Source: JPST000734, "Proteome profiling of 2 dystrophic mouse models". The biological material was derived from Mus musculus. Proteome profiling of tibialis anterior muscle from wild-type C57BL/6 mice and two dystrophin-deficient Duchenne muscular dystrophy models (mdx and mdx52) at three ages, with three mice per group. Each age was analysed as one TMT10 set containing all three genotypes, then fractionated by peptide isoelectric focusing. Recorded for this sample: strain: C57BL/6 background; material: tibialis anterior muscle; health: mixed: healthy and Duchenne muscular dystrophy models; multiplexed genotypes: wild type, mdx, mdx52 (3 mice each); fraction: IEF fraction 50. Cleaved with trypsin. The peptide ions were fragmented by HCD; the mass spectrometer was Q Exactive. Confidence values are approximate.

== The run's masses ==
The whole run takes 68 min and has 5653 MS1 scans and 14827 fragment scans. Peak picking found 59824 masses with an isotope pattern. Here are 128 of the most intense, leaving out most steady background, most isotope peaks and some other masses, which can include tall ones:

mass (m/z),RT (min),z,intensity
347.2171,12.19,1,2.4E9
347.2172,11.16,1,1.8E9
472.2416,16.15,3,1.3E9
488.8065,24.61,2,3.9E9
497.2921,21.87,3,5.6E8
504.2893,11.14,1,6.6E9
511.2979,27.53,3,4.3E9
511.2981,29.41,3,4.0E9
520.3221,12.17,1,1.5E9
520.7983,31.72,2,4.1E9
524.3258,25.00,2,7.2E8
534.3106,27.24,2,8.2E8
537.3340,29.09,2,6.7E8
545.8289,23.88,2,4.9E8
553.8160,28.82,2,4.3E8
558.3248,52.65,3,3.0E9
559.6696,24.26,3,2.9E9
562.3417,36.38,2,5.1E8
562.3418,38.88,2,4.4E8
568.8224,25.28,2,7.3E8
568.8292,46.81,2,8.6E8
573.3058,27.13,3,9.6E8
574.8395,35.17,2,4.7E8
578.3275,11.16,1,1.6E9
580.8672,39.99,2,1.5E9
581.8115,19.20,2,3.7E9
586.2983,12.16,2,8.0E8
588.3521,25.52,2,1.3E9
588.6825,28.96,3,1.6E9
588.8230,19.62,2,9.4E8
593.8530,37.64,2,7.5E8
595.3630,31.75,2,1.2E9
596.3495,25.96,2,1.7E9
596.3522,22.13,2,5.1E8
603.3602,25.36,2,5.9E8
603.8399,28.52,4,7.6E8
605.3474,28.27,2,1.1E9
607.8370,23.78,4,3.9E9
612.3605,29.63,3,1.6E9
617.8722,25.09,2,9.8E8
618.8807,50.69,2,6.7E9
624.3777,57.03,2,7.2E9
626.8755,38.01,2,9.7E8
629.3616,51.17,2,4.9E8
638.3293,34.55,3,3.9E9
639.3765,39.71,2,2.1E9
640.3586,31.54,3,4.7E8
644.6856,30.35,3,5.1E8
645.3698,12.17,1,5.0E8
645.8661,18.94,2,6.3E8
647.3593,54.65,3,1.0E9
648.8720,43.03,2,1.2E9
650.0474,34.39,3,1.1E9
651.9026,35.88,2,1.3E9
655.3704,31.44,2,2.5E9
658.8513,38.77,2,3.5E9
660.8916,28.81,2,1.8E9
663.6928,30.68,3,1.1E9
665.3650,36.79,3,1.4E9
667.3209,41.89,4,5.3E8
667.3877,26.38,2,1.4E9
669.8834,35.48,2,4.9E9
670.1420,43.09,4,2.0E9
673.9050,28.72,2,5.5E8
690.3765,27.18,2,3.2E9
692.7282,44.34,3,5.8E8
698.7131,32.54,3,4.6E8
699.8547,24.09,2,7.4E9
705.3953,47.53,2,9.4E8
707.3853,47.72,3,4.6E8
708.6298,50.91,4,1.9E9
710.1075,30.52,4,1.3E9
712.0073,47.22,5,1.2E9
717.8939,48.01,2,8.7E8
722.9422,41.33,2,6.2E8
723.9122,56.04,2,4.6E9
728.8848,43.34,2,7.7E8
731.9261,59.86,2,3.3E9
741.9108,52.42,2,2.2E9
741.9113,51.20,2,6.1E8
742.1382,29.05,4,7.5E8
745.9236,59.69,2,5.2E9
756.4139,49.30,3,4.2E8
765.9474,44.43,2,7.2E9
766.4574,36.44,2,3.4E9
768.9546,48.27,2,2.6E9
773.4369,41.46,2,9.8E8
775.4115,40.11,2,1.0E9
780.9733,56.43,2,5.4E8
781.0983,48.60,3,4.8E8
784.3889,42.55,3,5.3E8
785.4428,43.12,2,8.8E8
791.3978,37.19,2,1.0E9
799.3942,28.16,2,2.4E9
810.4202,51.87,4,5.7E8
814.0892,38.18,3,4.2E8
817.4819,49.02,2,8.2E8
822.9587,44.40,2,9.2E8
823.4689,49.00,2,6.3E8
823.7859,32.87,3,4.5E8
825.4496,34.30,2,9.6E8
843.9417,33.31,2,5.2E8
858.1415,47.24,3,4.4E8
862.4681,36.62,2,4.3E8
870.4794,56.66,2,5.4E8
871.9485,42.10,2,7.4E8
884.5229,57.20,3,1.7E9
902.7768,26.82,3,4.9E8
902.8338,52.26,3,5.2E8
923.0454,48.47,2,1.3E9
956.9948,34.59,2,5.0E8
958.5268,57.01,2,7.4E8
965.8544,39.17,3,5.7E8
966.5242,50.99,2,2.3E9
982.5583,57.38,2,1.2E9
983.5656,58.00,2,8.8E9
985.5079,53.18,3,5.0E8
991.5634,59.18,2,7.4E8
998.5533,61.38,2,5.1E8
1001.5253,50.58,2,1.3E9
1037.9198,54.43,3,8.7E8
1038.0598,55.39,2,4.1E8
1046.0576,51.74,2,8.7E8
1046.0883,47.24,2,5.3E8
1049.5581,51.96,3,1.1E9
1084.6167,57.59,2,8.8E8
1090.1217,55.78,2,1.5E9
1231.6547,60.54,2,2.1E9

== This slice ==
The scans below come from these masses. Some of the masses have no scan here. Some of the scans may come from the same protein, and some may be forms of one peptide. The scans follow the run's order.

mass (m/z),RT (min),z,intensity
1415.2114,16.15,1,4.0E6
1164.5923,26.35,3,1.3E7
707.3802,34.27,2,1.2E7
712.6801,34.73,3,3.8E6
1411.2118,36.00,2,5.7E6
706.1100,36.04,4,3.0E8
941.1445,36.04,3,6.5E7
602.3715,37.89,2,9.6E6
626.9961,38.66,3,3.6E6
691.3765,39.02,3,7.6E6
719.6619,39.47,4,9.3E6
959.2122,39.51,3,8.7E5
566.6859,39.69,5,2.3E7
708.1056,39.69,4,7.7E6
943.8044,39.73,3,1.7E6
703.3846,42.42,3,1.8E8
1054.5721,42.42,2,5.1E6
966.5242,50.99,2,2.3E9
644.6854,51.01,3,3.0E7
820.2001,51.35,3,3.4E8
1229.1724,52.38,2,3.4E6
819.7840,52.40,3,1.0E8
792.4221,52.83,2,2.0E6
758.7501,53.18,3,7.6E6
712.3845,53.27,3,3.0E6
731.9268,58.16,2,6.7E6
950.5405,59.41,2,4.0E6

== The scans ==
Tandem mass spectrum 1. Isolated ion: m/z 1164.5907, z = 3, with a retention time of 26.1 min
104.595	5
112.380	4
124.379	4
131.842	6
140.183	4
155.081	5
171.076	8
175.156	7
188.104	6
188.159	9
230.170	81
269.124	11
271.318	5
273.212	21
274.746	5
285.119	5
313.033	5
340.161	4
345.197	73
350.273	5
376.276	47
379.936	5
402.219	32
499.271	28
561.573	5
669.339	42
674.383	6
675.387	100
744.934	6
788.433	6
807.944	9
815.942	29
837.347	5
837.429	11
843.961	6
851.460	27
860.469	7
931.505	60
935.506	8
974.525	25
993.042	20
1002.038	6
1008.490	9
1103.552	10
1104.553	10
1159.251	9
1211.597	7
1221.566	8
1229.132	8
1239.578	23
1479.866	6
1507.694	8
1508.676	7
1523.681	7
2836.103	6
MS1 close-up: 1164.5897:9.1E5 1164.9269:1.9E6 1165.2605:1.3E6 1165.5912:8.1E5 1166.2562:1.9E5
Sequence: [+229.1629]-DGPP[+15.9949]GPAGNSGSPGNP[+15.9949]GIAGP[+15.9949]K[+229.1629]GDAGQP[+15.9949]GEK[+229.1629] (confidence 70%)
From: Collagen alpha-1(III) chain (Col3a1, P08121), if the peptide is right
Peaks accounted for: 376.28 y1, 675.39 y4, 860.47 y6, 931.51 y7, 1103.55 y9, 815.94 y12++, 851.46 y13++, 993.04 y16++, 345.20 b1, 402.22 b2, 499.27 b3, 669.34 b5, 837.43 b7, 1008.49 b9, 1239.58 b12, 1507.69 b15, 1221.57 b12-H2O, 155.08 int GP, 171.08 int P[+15.9949]G, 269.12 int PGN, 285.12 int GNP[+15.9949], 340.16 int PAGN, 230.17 intact tag, 1104.55 y9 M+1

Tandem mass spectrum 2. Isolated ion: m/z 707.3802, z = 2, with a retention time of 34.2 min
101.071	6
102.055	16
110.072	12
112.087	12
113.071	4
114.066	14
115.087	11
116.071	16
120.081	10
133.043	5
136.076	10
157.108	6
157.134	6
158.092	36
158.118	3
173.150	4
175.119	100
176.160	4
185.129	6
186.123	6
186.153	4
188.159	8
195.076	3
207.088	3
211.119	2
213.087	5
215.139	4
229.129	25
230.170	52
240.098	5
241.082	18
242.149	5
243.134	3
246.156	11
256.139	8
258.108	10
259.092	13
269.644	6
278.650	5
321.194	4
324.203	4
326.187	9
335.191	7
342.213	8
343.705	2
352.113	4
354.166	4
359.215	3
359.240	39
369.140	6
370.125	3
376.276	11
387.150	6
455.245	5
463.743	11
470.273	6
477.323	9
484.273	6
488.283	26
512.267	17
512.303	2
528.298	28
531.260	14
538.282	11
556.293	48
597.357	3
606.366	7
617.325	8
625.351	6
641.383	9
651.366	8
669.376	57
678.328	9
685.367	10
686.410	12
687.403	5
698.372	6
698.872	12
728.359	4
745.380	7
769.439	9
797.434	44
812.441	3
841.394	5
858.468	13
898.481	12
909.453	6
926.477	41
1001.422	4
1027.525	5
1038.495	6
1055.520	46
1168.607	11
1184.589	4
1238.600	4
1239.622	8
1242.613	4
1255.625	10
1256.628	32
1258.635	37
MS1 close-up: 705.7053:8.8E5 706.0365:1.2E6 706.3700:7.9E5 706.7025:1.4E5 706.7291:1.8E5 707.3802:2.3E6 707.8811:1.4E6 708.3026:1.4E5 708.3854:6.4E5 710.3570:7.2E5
Sequence: [+229.1629]-D[-18.0106]QTLQEELAR (confidence 85%)
From: Alpha-actinin-3 (Actn3, O88990)
Peaks accounted for: 175.12 y1, 246.16 y2, 359.24 y3, 488.28 y4, 617.33 y5, 745.38 y6, 858.47 y7, 455.25 b2, 556.29 b3, 669.38 b4, 797.43 b5, 926.48 b6, 1055.52 b7, 1168.61 b8, 157.11 y1-H2O, 158.09 y1-NH3, 229.13 y2-NH3, 342.21 y3-NH3, 470.27 y4-H2O, 728.36 y6-NH3, 538.28 b3-H2O, 651.37 b4-H2O, 909.45 b6-NH3, 1038.50 b7-NH3, 528.30 a3, 641.38 a4, 769.44 a5, 898.48 a6, 1027.53 a7, 698.37 p-H2O++, 698.87 p-NH3++, 157.13 int LA-CO, 185.13 int LA, 215.14 int TL, 240.10 int QE-H2O, 241.08 int EE-H2O, 242.15 int LQ, 243.13 int EL, 258.11 int QE, 259.09 int EE, 369.14 int QEE-H2O, 387.15 int QEE, 101.07 imm. Q, 102.06 imm. E, 112.09 imm. R-NH3, 230.17 intact tag

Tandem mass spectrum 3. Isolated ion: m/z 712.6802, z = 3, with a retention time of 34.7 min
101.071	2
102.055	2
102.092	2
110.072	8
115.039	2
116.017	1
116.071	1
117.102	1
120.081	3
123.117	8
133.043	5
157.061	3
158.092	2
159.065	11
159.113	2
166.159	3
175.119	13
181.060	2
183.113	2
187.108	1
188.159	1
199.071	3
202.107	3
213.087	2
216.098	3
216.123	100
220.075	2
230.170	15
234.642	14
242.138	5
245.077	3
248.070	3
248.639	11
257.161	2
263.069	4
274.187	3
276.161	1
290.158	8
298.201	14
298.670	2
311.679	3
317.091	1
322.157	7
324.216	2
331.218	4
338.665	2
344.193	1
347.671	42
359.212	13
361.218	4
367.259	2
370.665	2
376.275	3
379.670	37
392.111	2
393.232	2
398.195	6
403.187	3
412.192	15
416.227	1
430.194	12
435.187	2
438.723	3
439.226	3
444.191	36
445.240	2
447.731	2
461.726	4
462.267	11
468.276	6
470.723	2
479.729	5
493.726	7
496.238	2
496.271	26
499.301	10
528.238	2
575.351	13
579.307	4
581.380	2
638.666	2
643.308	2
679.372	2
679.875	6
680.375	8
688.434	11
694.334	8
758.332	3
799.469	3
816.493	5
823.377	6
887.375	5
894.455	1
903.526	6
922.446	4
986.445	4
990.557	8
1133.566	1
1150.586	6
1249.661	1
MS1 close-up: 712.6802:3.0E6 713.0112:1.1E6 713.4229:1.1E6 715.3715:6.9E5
Sequence: [+229.1629]-EHM[+15.9949]DEVC[+57.0215]SSQLLTSVR (confidence 99%)
From: Pericentriolar material 1 protein (Pcm1, Q9R0L6)
Peaks accounted for: 175.12 y1, 274.19 y2, 361.22 y3, 462.27 y4, 575.35 y5, 688.43 y6, 816.49 y7, 903.53 y8, 990.56 y9, 1150.59 y10, 1249.66 y11, 359.21 b1, 496.27 b2, 248.64 b2++, 643.31 b3, 322.16 b3++, 758.33 b4, 379.67 b4++, 887.38 b5, 444.19 b5++, 986.45 b6, 493.73 b6++, 158.09 y1-NH3, 257.16 y2-NH3, 344.19 y3-NH3, 445.24 y4-NH3, 799.47 y7-NH3, 1133.57 y10-NH3, 579.31 b3-CH4SO, 694.33 b4-CH4SO, 370.67 b4-H2O++, 823.38 b5-CH4SO, 435.19 b5-H2O++, 922.45 b6-CH4SO, 331.22 a1, 468.28 a2, 392.11 int M[+15.9949]DE, 101.07 imm. Q, 102.06 imm. E, 110.07 imm. H, 133.04 imm. C(cam), 230.17 intact tag

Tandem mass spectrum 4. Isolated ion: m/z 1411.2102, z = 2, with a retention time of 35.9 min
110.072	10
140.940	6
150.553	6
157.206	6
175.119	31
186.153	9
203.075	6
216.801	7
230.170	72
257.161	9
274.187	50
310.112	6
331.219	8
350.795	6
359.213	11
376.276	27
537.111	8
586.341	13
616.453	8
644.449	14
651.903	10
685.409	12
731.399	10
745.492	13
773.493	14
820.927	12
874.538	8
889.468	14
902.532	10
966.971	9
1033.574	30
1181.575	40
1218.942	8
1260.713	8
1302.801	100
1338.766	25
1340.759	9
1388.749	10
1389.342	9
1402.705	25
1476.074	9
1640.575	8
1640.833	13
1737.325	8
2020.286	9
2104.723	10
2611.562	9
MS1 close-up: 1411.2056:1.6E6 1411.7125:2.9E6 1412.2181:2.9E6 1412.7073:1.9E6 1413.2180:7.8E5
Sequence: [+229.1629]-GK[+229.1629]EEMLNQHDYESASLQEVR (confidence 99%)
From: Alpha-actinin-3 (Actn3, O88990)
Peaks accounted for: 175.12 y1, 274.19 y2, 731.40 y6, 889.47 y8, 1181.58 y10, 644.45 b2, 773.49 b3, 902.53 b4, 1033.57 b5, 1260.71 b7, 1388.75 b8, 1640.83 b10, 820.93 b10++, 966.97 b12++, 257.16 y2-NH3, 616.45 a2, 745.49 a3, 874.54 a4, 1402.71 p-NH3++, 110.07 imm. H, 230.17 intact tag

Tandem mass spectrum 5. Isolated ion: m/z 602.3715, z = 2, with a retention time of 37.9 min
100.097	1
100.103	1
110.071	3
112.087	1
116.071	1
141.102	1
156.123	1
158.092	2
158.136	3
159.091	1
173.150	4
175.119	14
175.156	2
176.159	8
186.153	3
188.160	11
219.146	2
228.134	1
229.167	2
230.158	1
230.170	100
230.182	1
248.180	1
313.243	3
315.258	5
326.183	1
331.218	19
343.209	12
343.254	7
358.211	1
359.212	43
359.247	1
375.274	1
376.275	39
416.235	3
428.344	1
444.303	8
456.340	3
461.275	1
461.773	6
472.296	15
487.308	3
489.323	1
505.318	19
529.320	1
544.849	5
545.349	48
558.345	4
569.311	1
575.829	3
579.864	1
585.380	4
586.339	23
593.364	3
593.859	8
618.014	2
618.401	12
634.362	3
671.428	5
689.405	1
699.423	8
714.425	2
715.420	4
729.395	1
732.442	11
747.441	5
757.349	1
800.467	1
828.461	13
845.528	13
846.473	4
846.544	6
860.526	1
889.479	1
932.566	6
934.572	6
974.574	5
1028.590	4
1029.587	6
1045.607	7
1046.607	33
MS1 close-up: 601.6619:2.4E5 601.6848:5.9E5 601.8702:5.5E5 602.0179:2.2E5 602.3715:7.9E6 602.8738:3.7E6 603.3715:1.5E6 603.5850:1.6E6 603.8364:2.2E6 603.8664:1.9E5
Sequence: [+229.1629]-ELGAVEK[+229.1629] (confidence 85%)
From: Nucleoporin NUP188 (Nup188, Q6ZQH8)
Peaks accounted for: 376.28 y1, 505.32 y2, 732.44 y5, 845.53 y6, 359.21 b1, 472.30 b2, 529.32 b3, 699.42 b5, 828.46 b6, 359.25 y1-NH3, 487.31 y2-H2O, 715.42 y5-NH3, 358.21 y5-NH3++, 331.22 a1, 444.30 a2, 671.43 a5, 800.47 a6, 593.36 p-H2O++, 593.86 p-NH3++, 228.13 int GAV, 230.17 intact tag

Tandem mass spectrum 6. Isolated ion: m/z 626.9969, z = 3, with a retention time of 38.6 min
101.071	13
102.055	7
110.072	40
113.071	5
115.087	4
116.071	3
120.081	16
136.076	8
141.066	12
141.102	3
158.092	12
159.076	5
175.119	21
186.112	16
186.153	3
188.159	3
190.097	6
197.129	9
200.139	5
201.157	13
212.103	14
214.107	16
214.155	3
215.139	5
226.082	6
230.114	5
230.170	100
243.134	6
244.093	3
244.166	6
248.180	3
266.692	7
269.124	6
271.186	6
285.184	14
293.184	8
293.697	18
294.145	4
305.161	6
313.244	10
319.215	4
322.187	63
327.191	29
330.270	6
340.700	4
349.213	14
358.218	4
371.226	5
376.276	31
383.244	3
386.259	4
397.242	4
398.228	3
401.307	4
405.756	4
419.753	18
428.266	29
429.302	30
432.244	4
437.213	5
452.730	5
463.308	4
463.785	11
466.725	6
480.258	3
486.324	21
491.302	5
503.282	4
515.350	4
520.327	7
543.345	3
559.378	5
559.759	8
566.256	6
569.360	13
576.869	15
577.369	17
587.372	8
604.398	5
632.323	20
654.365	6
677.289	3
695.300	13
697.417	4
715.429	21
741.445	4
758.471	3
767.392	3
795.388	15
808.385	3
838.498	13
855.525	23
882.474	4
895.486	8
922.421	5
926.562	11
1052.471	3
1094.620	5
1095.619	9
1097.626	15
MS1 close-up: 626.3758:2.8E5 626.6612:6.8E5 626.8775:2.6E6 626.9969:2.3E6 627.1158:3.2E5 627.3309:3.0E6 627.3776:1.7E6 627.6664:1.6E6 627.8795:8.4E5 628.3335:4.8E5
Sequence: K[+229.1629]AGTQIENIEEDFR (confidence 99%)
From: Alpha-actinin-3 (Actn3, O88990) (or a close relative)
Peaks accounted for: 175.12 y1, 322.19 y2, 437.21 y3, 566.26 y4, 695.30 y5, 808.39 y6, 922.42 y7, 429.30 b2, 486.32 b3, 587.37 b4, 715.43 b5, 358.22 b5++, 158.09 y1-NH3, 305.16 y2-NH3, 677.29 y5-H2O, 569.36 b4-H2O, 285.18 b4-H2O++, 697.42 b5-H2O, 349.21 b5-H2O++, 405.76 b6-H2O++, 330.27 a1, 401.31 a2, 559.38 a4, 212.10 int AGT-H2O, 230.11 int AGT, 101.07 imm. Q, 102.06 imm. E, 120.08 imm. F, 230.17 intact tag

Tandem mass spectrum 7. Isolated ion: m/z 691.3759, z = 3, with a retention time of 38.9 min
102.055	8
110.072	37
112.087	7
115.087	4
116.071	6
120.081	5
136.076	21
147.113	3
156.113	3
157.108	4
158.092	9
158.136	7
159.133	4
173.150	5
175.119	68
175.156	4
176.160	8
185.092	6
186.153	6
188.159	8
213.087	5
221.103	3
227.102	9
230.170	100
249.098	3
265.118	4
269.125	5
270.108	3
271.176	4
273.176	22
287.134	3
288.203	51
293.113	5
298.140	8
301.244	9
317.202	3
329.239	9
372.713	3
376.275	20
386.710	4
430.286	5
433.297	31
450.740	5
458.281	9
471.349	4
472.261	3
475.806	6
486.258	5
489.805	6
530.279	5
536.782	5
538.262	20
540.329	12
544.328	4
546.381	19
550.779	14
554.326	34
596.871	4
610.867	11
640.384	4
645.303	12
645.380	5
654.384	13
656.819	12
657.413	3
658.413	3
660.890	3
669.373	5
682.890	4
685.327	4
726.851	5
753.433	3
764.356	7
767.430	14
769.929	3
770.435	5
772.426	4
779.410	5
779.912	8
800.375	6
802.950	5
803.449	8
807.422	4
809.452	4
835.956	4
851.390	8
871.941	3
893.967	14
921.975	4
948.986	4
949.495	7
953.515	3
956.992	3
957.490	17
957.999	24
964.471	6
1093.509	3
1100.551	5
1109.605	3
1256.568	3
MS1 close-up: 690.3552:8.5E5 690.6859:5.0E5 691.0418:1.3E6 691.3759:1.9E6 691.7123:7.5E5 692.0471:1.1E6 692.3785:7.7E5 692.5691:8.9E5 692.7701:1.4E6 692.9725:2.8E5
Sequence: [+229.1629]-VEK[+229.1629]YEISPEAYER via the M+1 peak (confidence 99%)
From: Tubulin-folding cofactor B (Tbcb, Q9D1E6)
Peaks accounted for: 175.12 y1, 538.26 y4, 764.36 y6, 851.39 y7, 964.47 y8, 1093.51 y9, 1256.57 y10, 807.42 y11++, 871.94 y12++, 329.24 b1, 458.28 b2, 489.81 b4++, 554.33 b5++, 610.87 b6++, 654.38 b7++, 767.43 b9++, 802.95 b10++, 157.11 y1-H2O, 158.09 y1-NH3, 287.13 y2-NH3, 645.38 b7-H2O++, 301.24 a1, 430.29 a2, 298.14 int PEA, 779.41 int EK[+229.1629]YE, 102.06 imm. E, 112.09 imm. R-NH3, 136.08 imm. Y, 230.17 intact tag, 803.45 b10++ M+1

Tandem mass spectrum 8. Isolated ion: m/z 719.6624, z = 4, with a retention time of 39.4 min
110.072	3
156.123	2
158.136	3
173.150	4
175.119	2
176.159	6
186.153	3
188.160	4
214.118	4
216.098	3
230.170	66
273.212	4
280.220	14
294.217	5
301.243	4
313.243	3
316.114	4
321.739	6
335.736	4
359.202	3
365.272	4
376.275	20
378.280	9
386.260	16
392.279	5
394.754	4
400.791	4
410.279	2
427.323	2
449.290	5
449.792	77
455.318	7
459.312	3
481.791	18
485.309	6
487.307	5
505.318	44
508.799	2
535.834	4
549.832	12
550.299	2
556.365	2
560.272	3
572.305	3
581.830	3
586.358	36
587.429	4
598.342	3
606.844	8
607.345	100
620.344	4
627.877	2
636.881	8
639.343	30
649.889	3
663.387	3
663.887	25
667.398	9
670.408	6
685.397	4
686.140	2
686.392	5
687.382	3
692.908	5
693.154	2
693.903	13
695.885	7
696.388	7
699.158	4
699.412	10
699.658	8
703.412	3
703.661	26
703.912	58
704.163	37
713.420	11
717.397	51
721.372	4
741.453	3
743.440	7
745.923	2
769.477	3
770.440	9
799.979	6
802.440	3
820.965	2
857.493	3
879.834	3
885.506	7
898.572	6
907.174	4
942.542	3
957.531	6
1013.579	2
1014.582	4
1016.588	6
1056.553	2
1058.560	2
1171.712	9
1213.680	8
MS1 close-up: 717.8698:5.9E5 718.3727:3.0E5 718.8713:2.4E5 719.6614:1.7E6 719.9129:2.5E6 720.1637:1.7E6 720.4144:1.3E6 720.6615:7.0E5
Sequence: [+229.1629]-K[+229.1629]M[+15.9949]LDAEDIVNTPK[+229.1629]PDEK[+229.1629] (confidence 99%)
From: Alpha-actinin-3 (Actn3, O88990)
Peaks accounted for: 376.28 y1, 505.32 y2, 620.34 y3, 717.40 y4, 359.20 y4++, 1171.71 y6, 586.36 y6++, 636.88 y7++, 693.90 y8++, 743.44 y9++, 799.98 y10++, 857.49 y11++, 957.53 y13++, 587.43 b1, 294.22 b1++, 481.79 b4++, 581.83 b6++, 639.34 b7++, 695.89 b8++, 802.44 b10++, 487.31 y2-H2O, 627.88 y7-H2O++, 898.57 b4-CH4SO, 1016.59 b5-NH3, 508.80 b5-NH3++, 1213.68 b7-CH4SO, 703.66 p-CH4SO++++, 316.11 int DAE, 556.37 int TPK[+229.1629], 667.40 int PK[+229.1629]PD, 670.41 int NTPK[+229.1629], 230.17 intact tag, 696.39 b8++ M+1, 703.91 p-CH4SO++++ M+1, 704.16 p-CH4SO++++ M+2

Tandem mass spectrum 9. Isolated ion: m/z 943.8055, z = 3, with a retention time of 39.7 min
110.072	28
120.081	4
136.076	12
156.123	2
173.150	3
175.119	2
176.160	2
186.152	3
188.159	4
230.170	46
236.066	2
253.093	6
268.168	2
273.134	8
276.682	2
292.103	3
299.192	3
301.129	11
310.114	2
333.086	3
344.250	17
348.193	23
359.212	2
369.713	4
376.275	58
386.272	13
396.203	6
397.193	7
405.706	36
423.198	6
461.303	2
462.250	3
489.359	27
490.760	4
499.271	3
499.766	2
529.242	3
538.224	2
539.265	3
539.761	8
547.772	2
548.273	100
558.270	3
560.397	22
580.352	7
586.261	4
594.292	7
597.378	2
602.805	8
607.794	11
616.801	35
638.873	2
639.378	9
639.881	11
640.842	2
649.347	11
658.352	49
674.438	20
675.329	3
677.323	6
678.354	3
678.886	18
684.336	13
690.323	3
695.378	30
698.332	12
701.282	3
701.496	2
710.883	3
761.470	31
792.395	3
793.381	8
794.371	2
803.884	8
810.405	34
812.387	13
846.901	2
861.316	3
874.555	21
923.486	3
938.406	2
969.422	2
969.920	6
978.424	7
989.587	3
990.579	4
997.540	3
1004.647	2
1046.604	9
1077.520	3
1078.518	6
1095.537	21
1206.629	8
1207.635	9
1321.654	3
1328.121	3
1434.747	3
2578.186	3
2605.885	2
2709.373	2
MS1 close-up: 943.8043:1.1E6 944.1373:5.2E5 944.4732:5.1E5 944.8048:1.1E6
Sequence: [+229.1629]-RGHDDLGDHYLDC[+57.0215]GDLSNALK[+229.1629] (confidence 99%)
From: COP9 signalosome complex subunit 1 (Gps1, Q99LD4)
Peaks accounted for: 376.28 y1, 489.36 y2, 560.40 y3, 674.44 y4, 761.47 y5, 874.56 y6, 989.59 y7, 1046.60 y8, 1206.63 y9, 1321.65 y10, 1434.75 y11, 386.27 b1, 580.35 b3, 695.38 b4, 348.19 b4++, 810.41 b5, 405.71 b5++, 923.49 b6, 462.25 b6++, 490.76 b7++, 1095.54 b8, 548.27 b8++, 616.80 b9++, 698.33 b10++, 812.39 b12++, 978.42 b15++, 678.35 b4-NH3, 792.40 b5-H2O, 793.38 b5-NH3, 397.19 b5-NH3++, 1077.52 b8-H2O, 1078.52 b8-NH3, 539.27 b8-H2O++, 539.76 b8-NH3++, 607.79 b9-H2O++, 803.88 b12-NH3++, 969.42 b15-H2O++, 969.92 b15-NH3++, 253.09 int HD, 273.13 int HY-CO, 301.13 int HY, 310.11 int GHD, 333.09 int DC[+57.0215]G, 423.20 int LGDH, 529.24 int DHYL, 110.07 imm. H, 136.08 imm. Y, 230.17 intact tag, 1207.64 y9 M+1

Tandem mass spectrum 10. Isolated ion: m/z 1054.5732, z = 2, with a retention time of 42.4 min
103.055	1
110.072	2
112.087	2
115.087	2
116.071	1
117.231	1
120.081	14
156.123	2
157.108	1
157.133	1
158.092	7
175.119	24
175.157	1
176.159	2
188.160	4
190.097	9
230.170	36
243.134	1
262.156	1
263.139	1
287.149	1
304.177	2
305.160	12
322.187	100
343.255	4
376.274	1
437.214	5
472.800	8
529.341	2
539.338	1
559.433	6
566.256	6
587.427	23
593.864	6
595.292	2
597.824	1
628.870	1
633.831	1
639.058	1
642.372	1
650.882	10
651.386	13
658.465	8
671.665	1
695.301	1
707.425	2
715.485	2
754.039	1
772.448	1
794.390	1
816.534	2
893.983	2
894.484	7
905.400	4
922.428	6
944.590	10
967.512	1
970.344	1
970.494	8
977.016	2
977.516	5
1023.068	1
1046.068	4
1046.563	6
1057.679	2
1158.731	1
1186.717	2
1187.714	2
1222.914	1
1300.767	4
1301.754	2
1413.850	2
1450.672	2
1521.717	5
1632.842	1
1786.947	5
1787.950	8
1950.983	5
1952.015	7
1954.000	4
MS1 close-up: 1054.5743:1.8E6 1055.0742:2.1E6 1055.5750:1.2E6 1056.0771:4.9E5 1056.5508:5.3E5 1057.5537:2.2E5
Compared with scan 6, the neutral mass is about 229.16 Da heavier. Shared peaks include scan 6's y1, y2, y3, y4, y5 and y7. Moved by the same mass: scan 6's b2 to 658.47, b3 to 715.49, b4 to 816.53, b5 to 944.59.
Sequence: [+229.1629]-K[+229.1629]AGTQIENIEEDFR (confidence 99%)
From: Alpha-actinin-3 (Actn3, O88990) (or a close relative)
Peaks accounted for: 175.12 y1, 322.19 y2, 437.21 y3, 566.26 y4, 695.30 y5, 922.43 y7, 1450.67 y12, 1521.72 y13, 587.43 b1, 658.47 b2, 715.49 b3, 816.53 b4, 944.59 b5, 1057.68 b6, 1186.72 b7, 593.86 b7++, 1300.77 b8, 650.88 b8++, 1413.85 b9, 707.43 b9++, 1786.95 b12, 893.98 b12++, 967.51 b13++, 157.11 y1-H2O, 158.09 y1-NH3, 304.18 y2-H2O, 305.16 y2-NH3, 905.40 y7-NH3, 642.37 b8-NH3++, 559.43 a1, 1158.73 a7, 1046.07 p-NH3++, 243.13 int IE, 112.09 imm. R-NH3, 120.08 imm. F, 230.17 intact tag, 651.39 b8++ M+1, 1046.56 p-NH3++ M+1, 1187.71 b7 M+1, 1787.95 b12 M+1

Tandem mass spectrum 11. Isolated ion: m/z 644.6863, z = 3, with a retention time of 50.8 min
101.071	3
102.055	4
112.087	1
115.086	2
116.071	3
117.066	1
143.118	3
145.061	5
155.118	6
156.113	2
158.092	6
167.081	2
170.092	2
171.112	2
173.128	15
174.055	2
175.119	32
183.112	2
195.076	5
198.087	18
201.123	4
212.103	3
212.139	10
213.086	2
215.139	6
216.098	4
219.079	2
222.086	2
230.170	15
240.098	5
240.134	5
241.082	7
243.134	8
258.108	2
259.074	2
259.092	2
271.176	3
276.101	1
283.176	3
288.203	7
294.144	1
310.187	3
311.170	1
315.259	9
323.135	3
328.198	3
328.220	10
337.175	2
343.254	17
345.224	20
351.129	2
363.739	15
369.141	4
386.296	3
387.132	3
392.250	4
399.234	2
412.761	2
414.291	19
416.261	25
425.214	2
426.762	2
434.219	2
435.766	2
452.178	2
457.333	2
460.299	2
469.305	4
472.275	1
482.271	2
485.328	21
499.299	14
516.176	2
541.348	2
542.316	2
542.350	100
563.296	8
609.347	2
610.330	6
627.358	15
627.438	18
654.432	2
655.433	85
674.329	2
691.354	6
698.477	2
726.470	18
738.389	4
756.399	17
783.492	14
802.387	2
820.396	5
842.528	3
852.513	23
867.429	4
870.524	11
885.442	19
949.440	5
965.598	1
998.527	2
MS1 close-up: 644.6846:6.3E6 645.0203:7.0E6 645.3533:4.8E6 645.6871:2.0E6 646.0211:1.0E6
Sequence: [+229.1629]-LAAGLAGSLEEQM[+15.9949]AGLR (confidence 99%)
From: Alpha-actinin-3 (Actn3, O88990)
Peaks accounted for: 175.12 y1, 288.20 y2, 345.22 y3, 416.26 y4, 563.30 y5, 691.35 y6, 820.40 y7, 949.44 y8, 343.25 b1, 414.29 b2, 485.33 b3, 542.35 b4, 655.43 b5, 726.47 b6, 783.49 b7, 870.52 b8, 158.09 y1-NH3, 271.18 y2-NH3, 328.20 y3-NH3, 399.23 y4-NH3, 499.30 y5-CH4SO, 627.36 y6-CH4SO, 674.33 y6-NH3, 756.40 y7-CH4SO, 802.39 y7-H2O, 885.44 y8-CH4SO, 998.53 y9-CH4SO, 852.51 b8-H2O, 965.60 b9-H2O, 315.26 a1, 386.30 a2, 457.33 a3, 627.44 a5, 698.48 a6, 842.53 a8, 117.07 int GS-CO, 143.12 int GL-CO, 145.06 int GS, 171.11 int GL, 173.13 int SL-CO, 183.11 int SL-H2O, 198.09 int AGS-H2O, 201.12 int SL, 215.14 int LE-CO, 216.10 int AGS, 219.08 int M[+15.9949]A, 240.10 int EQ-H2O, 241.08 int EE-H2O, 243.13 int LE, 258.11 int EQ, 259.09 int EE, 276.10 int QM[+15.9949], 101.07 imm. Q, 102.06 imm. E, 112.09 imm. R-NH3, 230.17 intact tag

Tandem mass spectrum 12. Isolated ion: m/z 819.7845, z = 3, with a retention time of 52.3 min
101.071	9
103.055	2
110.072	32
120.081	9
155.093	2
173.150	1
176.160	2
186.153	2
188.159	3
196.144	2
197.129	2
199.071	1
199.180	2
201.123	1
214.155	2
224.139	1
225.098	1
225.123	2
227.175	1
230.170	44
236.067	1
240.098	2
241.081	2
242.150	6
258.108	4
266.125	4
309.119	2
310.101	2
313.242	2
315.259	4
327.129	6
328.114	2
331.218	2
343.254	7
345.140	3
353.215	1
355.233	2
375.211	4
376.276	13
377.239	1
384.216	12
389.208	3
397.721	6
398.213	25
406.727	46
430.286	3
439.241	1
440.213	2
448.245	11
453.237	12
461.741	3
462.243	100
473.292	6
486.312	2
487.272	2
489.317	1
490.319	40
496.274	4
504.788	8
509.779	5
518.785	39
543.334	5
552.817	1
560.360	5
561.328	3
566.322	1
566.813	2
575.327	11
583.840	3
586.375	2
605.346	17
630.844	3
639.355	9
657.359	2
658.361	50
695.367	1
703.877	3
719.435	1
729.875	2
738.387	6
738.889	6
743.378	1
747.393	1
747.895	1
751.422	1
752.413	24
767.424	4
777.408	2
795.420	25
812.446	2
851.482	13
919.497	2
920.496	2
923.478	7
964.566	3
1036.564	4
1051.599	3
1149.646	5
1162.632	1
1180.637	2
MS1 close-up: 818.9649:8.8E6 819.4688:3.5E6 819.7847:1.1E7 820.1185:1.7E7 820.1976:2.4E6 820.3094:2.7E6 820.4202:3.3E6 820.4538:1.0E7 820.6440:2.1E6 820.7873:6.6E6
Sequence: [+229.1629]-LE[+14.0157]GDHQLLQESLVFDNK[+229.1629] (confidence 90%)
From: Alpha-actinin-3 (Actn3, O88990)
Peaks accounted for: 376.28 y1, 490.32 y2, 605.35 y3, 752.41 y4, 851.48 y5, 964.57 y6, 1051.60 y7, 1180.64 y8, 343.25 b1, 486.31 b2, 543.33 b3, 658.36 b4, 795.42 b5, 398.21 b5++, 923.48 b6, 462.24 b6++, 1036.56 b7, 518.79 b7++, 1149.65 b8, 575.33 b8++, 639.36 b9++, 703.88 b10++, 747.39 b11++, 473.29 y2-NH3, 1162.63 y8-H2O, 777.41 b5-H2O, 389.21 b5-H2O++, 453.24 b6-H2O++, 509.78 b7-H2O++, 566.32 b8-H2O++, 566.81 b8-NH3++, 630.84 b9-NH3++, 695.37 b10-NH3++, 738.39 b11-H2O++, 315.26 a1, 767.42 a5, 199.18 int LL-CO, 201.12 int SL, 214.16 int QL-CO, 227.18 int LL, 240.10 int QE-H2O, 242.15 int QL, 258.11 int QE, 266.13 int HQ, 327.13 int QES-H2O, 345.14 int QES, 355.23 int QLL, 101.07 imm. Q, 110.07 imm. H, 120.08 imm. F, 230.17 intact tag, 738.89 b11-H2O++ M+1, 747.90 b11++ M+1

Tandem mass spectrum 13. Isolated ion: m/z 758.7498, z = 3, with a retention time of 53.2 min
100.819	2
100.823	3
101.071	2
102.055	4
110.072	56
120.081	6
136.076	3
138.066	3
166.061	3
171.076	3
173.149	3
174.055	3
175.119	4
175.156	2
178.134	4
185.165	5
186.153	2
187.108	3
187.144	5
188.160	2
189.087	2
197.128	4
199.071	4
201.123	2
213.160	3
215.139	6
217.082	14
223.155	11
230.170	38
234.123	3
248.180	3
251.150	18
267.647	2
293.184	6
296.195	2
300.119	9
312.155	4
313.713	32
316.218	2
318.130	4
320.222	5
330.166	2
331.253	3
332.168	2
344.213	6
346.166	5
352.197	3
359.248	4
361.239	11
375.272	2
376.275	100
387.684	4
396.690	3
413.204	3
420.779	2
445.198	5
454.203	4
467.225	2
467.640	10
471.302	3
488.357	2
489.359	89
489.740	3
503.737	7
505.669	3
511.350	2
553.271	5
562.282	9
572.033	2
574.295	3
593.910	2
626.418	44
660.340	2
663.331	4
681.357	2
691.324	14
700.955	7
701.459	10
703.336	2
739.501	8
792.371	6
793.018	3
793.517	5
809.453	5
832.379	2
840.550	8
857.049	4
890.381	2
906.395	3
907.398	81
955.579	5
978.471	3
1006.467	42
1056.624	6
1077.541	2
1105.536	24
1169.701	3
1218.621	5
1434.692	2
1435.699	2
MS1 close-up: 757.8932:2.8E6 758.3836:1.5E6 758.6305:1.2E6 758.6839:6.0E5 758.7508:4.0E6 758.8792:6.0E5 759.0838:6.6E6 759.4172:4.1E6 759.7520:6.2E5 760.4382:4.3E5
Sequence: [+229.1629]-NW[+31.9898]ETDVVLTDTLHLK[+229.1629] (confidence 90%)
From: Nitric oxide synthase 1 (Nos1, Q9Z0J4)
Peaks accounted for: 376.28 y1, 489.36 y2, 626.42 y3, 313.71 y3++, 739.50 y4, 840.55 y5, 420.78 y5++, 955.58 y6, 1056.62 y7, 1169.70 y8, 344.21 b1, 562.28 b2, 691.32 b3, 792.37 b4, 907.40 b5, 1006.47 b6, 1105.54 b7, 1218.62 b8, 1434.69 b10, 359.25 y1-NH3, 316.22 a1, 663.33 a3, 978.47 a6, 1077.54 a7, 185.17 int VL-CO, 187.14 int LT-CO, 189.09 int TD-CO, 197.13 int LT-H2O, 199.07 int TD-H2O, 213.16 int VL, 215.14 int LT, 217.08 int TD, 223.16 int LH-CO, 251.15 int LH, 300.12 int TDT-H2O, 312.16 int LTD-H2O, 318.13 int TDT, 330.17 int LTD, 352.20 int TLH, 467.23 int DTLH, 102.06 imm. E, 110.07 imm. H, 230.17 intact tag, 1435.70 b10 M+1

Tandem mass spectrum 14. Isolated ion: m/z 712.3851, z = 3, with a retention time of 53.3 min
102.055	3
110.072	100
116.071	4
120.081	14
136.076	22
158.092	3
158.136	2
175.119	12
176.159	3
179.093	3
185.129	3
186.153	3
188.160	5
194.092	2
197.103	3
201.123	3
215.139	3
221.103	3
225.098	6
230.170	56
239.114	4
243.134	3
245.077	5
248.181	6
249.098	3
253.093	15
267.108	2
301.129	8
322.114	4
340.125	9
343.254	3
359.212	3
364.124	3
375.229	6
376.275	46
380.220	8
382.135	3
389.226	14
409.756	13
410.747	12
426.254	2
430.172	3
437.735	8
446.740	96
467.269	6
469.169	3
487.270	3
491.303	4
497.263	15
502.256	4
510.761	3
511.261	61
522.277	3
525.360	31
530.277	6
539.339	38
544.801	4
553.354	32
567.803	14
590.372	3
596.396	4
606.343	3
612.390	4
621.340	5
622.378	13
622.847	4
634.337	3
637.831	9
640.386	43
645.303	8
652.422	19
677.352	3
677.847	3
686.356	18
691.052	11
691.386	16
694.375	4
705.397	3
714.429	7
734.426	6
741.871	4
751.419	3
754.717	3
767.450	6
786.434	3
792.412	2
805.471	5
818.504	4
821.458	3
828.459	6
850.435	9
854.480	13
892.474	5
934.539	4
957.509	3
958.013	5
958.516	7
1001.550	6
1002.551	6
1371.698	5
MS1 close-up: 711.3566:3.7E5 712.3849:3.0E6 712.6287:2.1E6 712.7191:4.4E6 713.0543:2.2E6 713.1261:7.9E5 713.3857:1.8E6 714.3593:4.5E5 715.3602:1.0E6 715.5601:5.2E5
Sequence: [+229.1629]-D[-18.0106]LISHDELFSDIYK[+229.1629] (confidence 85%)
From: Translationally-controlled tumor protein (Tpt1, P63028)
Peaks accounted for: 376.28 y1, 539.34 y2, 652.42 y3, 767.45 y4, 854.48 y5, 1001.55 y6, 553.35 b3, 640.39 b4, 389.23 b5++, 892.47 b6, 446.74 b6++, 511.26 b7++, 567.80 b8++, 622.38 b4-H2O, 380.22 b5-H2O++, 437.74 b6-H2O++, 502.26 b7-H2O++, 525.36 a3, 612.39 a4, 197.10 int SH-CO, 201.12 int IS, 215.14 int EL-CO, 225.10 int SH, 243.13 int EL, 245.08 int DE, 253.09 int HD, 322.11 int SHD-H2O, 340.13 int SHD, 364.12 int HDE-H2O, 382.14 int HDE, 469.17 int SHDE, 102.06 imm. E, 110.07 imm. H, 120.08 imm. F, 136.08 imm. Y, 230.17 intact tag, 1002.55 y6 M+1

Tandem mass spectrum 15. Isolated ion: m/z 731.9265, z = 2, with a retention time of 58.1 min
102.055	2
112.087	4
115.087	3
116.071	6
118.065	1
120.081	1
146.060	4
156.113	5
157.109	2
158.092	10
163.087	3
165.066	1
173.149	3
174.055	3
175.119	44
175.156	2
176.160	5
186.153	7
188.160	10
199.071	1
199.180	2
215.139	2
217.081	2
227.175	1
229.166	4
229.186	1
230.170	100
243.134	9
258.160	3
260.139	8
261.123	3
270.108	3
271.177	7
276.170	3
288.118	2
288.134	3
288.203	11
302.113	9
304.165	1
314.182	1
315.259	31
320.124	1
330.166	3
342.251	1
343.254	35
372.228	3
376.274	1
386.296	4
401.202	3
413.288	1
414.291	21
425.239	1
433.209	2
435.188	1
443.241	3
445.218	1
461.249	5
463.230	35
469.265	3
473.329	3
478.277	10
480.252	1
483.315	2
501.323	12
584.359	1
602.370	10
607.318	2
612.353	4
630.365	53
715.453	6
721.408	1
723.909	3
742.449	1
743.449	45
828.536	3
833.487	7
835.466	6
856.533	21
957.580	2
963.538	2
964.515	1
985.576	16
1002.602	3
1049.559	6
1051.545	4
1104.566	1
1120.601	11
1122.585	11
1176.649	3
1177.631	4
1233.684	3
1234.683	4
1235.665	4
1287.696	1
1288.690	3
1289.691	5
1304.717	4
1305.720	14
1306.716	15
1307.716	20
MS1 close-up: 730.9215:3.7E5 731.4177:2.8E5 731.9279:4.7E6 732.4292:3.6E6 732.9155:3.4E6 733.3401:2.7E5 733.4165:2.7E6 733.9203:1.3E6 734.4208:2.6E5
Sequence: [+229.1629]-LASELLEW[+3.9949]IR (confidence 90%)
From: Alpha-actinin-3 (Actn3, O88990) (or a close relative)
Peaks accounted for: 175.12 y1, 288.20 y2, 478.28 y3, 607.32 y4, 833.49 y6, 1049.56 y8, 1120.60 y9, 343.25 b1, 414.29 b2, 501.32 b3, 630.37 b4, 743.45 b5, 856.53 b6, 985.58 b7, 157.11 y1-H2O, 158.09 y1-NH3, 271.18 y2-NH3, 461.25 y3-NH3, 483.32 b3-H2O, 612.35 b4-H2O, 315.26 a1, 386.30 a2, 473.33 a3, 602.37 a4, 715.45 a5, 828.54 a6, 957.58 a7, 199.07 int SE-H2O, 199.18 int LL-CO, 215.14 int EL-CO, 217.08 int SE, 227.18 int LL, 243.13 int EL, 270.11 int ASE-H2O, 276.17 int W[+3.9949]I-CO, 288.12 int ASE, 302.11 int EW[+3.9949]-H2O, 304.17 int W[+3.9949]I, 320.12 int EW[+3.9949], 330.17 int SEL, 401.20 int ASEL, 433.21 int LEW[+3.9949], 102.06 imm. E, 112.09 imm. R-NH3, 230.17 intact tag

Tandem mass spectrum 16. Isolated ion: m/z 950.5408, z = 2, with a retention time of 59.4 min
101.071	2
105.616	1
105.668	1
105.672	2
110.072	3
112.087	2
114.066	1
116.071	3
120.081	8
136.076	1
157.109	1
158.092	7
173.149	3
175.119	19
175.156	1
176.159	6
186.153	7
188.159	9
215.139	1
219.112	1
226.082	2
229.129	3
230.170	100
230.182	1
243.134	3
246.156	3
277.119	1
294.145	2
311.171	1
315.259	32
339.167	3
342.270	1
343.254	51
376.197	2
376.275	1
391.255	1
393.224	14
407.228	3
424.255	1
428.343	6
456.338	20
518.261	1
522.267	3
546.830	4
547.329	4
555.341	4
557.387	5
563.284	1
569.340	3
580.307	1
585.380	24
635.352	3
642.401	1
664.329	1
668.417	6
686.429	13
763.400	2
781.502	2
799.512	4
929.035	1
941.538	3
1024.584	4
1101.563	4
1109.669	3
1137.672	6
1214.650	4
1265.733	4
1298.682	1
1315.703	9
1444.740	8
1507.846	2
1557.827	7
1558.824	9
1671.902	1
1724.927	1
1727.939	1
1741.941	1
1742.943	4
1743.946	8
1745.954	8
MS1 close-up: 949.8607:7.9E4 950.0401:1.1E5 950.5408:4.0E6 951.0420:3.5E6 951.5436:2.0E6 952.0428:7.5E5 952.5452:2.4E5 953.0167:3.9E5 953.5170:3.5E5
Sequence: [+229.1629]-LLETID[-18.0106]QLQLEFAR (confidence 90%)
From: Alpha-actinin-3 (Actn3, O88990)
Peaks accounted for: 175.12 y1, 246.16 y2, 393.22 y3, 522.27 y4, 635.35 y5, 1101.56 y9, 1214.65 y10, 1315.70 y11, 1444.74 y12, 1557.83 y13, 343.25 b1, 456.34 b2, 585.38 b3, 686.43 b4, 799.51 b5, 1024.58 b7, 1137.67 b8, 1265.73 b9, 1507.85 b11, 157.11 y1-H2O, 158.09 y1-NH3, 229.13 y2-NH3, 376.20 y3-NH3, 1298.68 y11-NH3, 668.42 b4-H2O, 781.50 b5-H2O, 315.26 a1, 428.34 a2, 557.39 a3, 1109.67 a8, 941.54 p-H2O++, 215.14 int TI, 219.11 int FA, 226.08 int D[-18.0106]Q, 243.13 int LE, 277.12 int EF, 339.17 int ID[-18.0106]Q, 518.26 int QLEF, 101.07 imm. Q, 112.09 imm. R-NH3, 120.08 imm. F, 230.17 intact tag, 1558.82 y13 M+1

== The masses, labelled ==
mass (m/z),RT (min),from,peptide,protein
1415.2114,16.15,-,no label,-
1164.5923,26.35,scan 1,[+229.1629]-DGPP[+15.9949]GPAGNSGSPGNP[+15.9949]GIAGP[+15.9949]K[+229.1629]GDAGQP[+15.9949]GEK[+229.1629] (uncertain),"Col3a1, if the peptide is right"
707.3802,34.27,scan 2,[+229.1629]-D[-18.0106]QTLQEELAR,Actn3
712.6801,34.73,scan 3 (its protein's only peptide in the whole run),[+229.1629]-EHM[+15.9949]DEVC[+57.0215]SSQLLTSVR,Pcm1 (rests on one peptide)
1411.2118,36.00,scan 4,[+229.1629]-GK[+229.1629]EEMLNQHDYESASLQEVR,Actn3
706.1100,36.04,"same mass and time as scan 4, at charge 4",[+229.1629]-GK[+229.1629]EEMLNQHDYESASLQEVR,Actn3
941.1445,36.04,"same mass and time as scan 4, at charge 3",[+229.1629]-GK[+229.1629]EEMLNQHDYESASLQEVR,Actn3
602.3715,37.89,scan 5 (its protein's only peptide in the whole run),[+229.1629]-ELGAVEK[+229.1629],Nup188 (rests on one peptide)
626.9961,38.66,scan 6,K[+229.1629]AGTQIENIEEDFR,Actn3 (or a close relative)
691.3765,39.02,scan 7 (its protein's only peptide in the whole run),[+229.1629]-VEK[+229.1629]YEISPEAYER via the M+1 peak,Tbcb (rests on one peptide)
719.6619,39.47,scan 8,[+229.1629]-K[+229.1629]M[+15.9949]LDAEDIVNTPK[+229.1629]PDEK[+229.1629],Actn3
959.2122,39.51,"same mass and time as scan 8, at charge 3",[+229.1629]-K[+229.1629]M[+15.9949]LDAEDIVNTPK[+229.1629]PDEK[+229.1629],Actn3
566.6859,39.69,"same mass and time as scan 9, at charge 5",[+229.1629]-RGHDDLGDHYLDC[+57.0215]GDLSNALK[+229.1629],Gps1
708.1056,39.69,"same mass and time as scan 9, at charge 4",[+229.1629]-RGHDDLGDHYLDC[+57.0215]GDLSNALK[+229.1629],Gps1
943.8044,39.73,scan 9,[+229.1629]-RGHDDLGDHYLDC[+57.0215]GDLSNALK[+229.1629],Gps1
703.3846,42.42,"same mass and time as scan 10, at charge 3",[+229.1629]-K[+229.1629]AGTQIENIEEDFR,Actn3 (or a close relative)
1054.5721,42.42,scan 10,[+229.1629]-K[+229.1629]AGTQIENIEEDFR,Actn3 (or a close relative)
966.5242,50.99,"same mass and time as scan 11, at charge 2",[+229.1629]-LAAGLAGSLEEQM[+15.9949]AGLR,Actn3
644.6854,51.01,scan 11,[+229.1629]-LAAGLAGSLEEQM[+15.9949]AGLR,Actn3
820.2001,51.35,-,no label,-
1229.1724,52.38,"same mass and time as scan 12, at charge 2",[+229.1629]-LE[+14.0157]GDHQLLQESLVFDNK[+229.1629],Actn3
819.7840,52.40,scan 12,[+229.1629]-LE[+14.0157]GDHQLLQESLVFDNK[+229.1629],Actn3
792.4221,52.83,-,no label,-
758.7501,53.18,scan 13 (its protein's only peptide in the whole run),[+229.1629]-NW[+31.9898]ETDVVLTDTLHLK[+229.1629],Nos1 (rests on one peptide)
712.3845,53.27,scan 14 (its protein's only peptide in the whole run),[+229.1629]-D[-18.0106]LISHDELFSDIYK[+229.1629],Tpt1 (rests on one peptide)
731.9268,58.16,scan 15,[+229.1629]-LASELLEW[+3.9949]IR,Actn3 (or a close relative)
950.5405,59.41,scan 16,[+229.1629]-LLETID[-18.0106]QLQLEFAR,Actn3

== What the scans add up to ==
- Scans 2, 4, 6, 8, 10, 11, 12, 15 and 16: 8 peptides of Alpha-actinin-3 (Actn3, O88990). These scans cover residues 60-73, 233-249, 295-304, 425-444, 516-529, 628-637, 669-685 and 701-717 of its 900 residues. 2 of the peptides could also come from a close relative.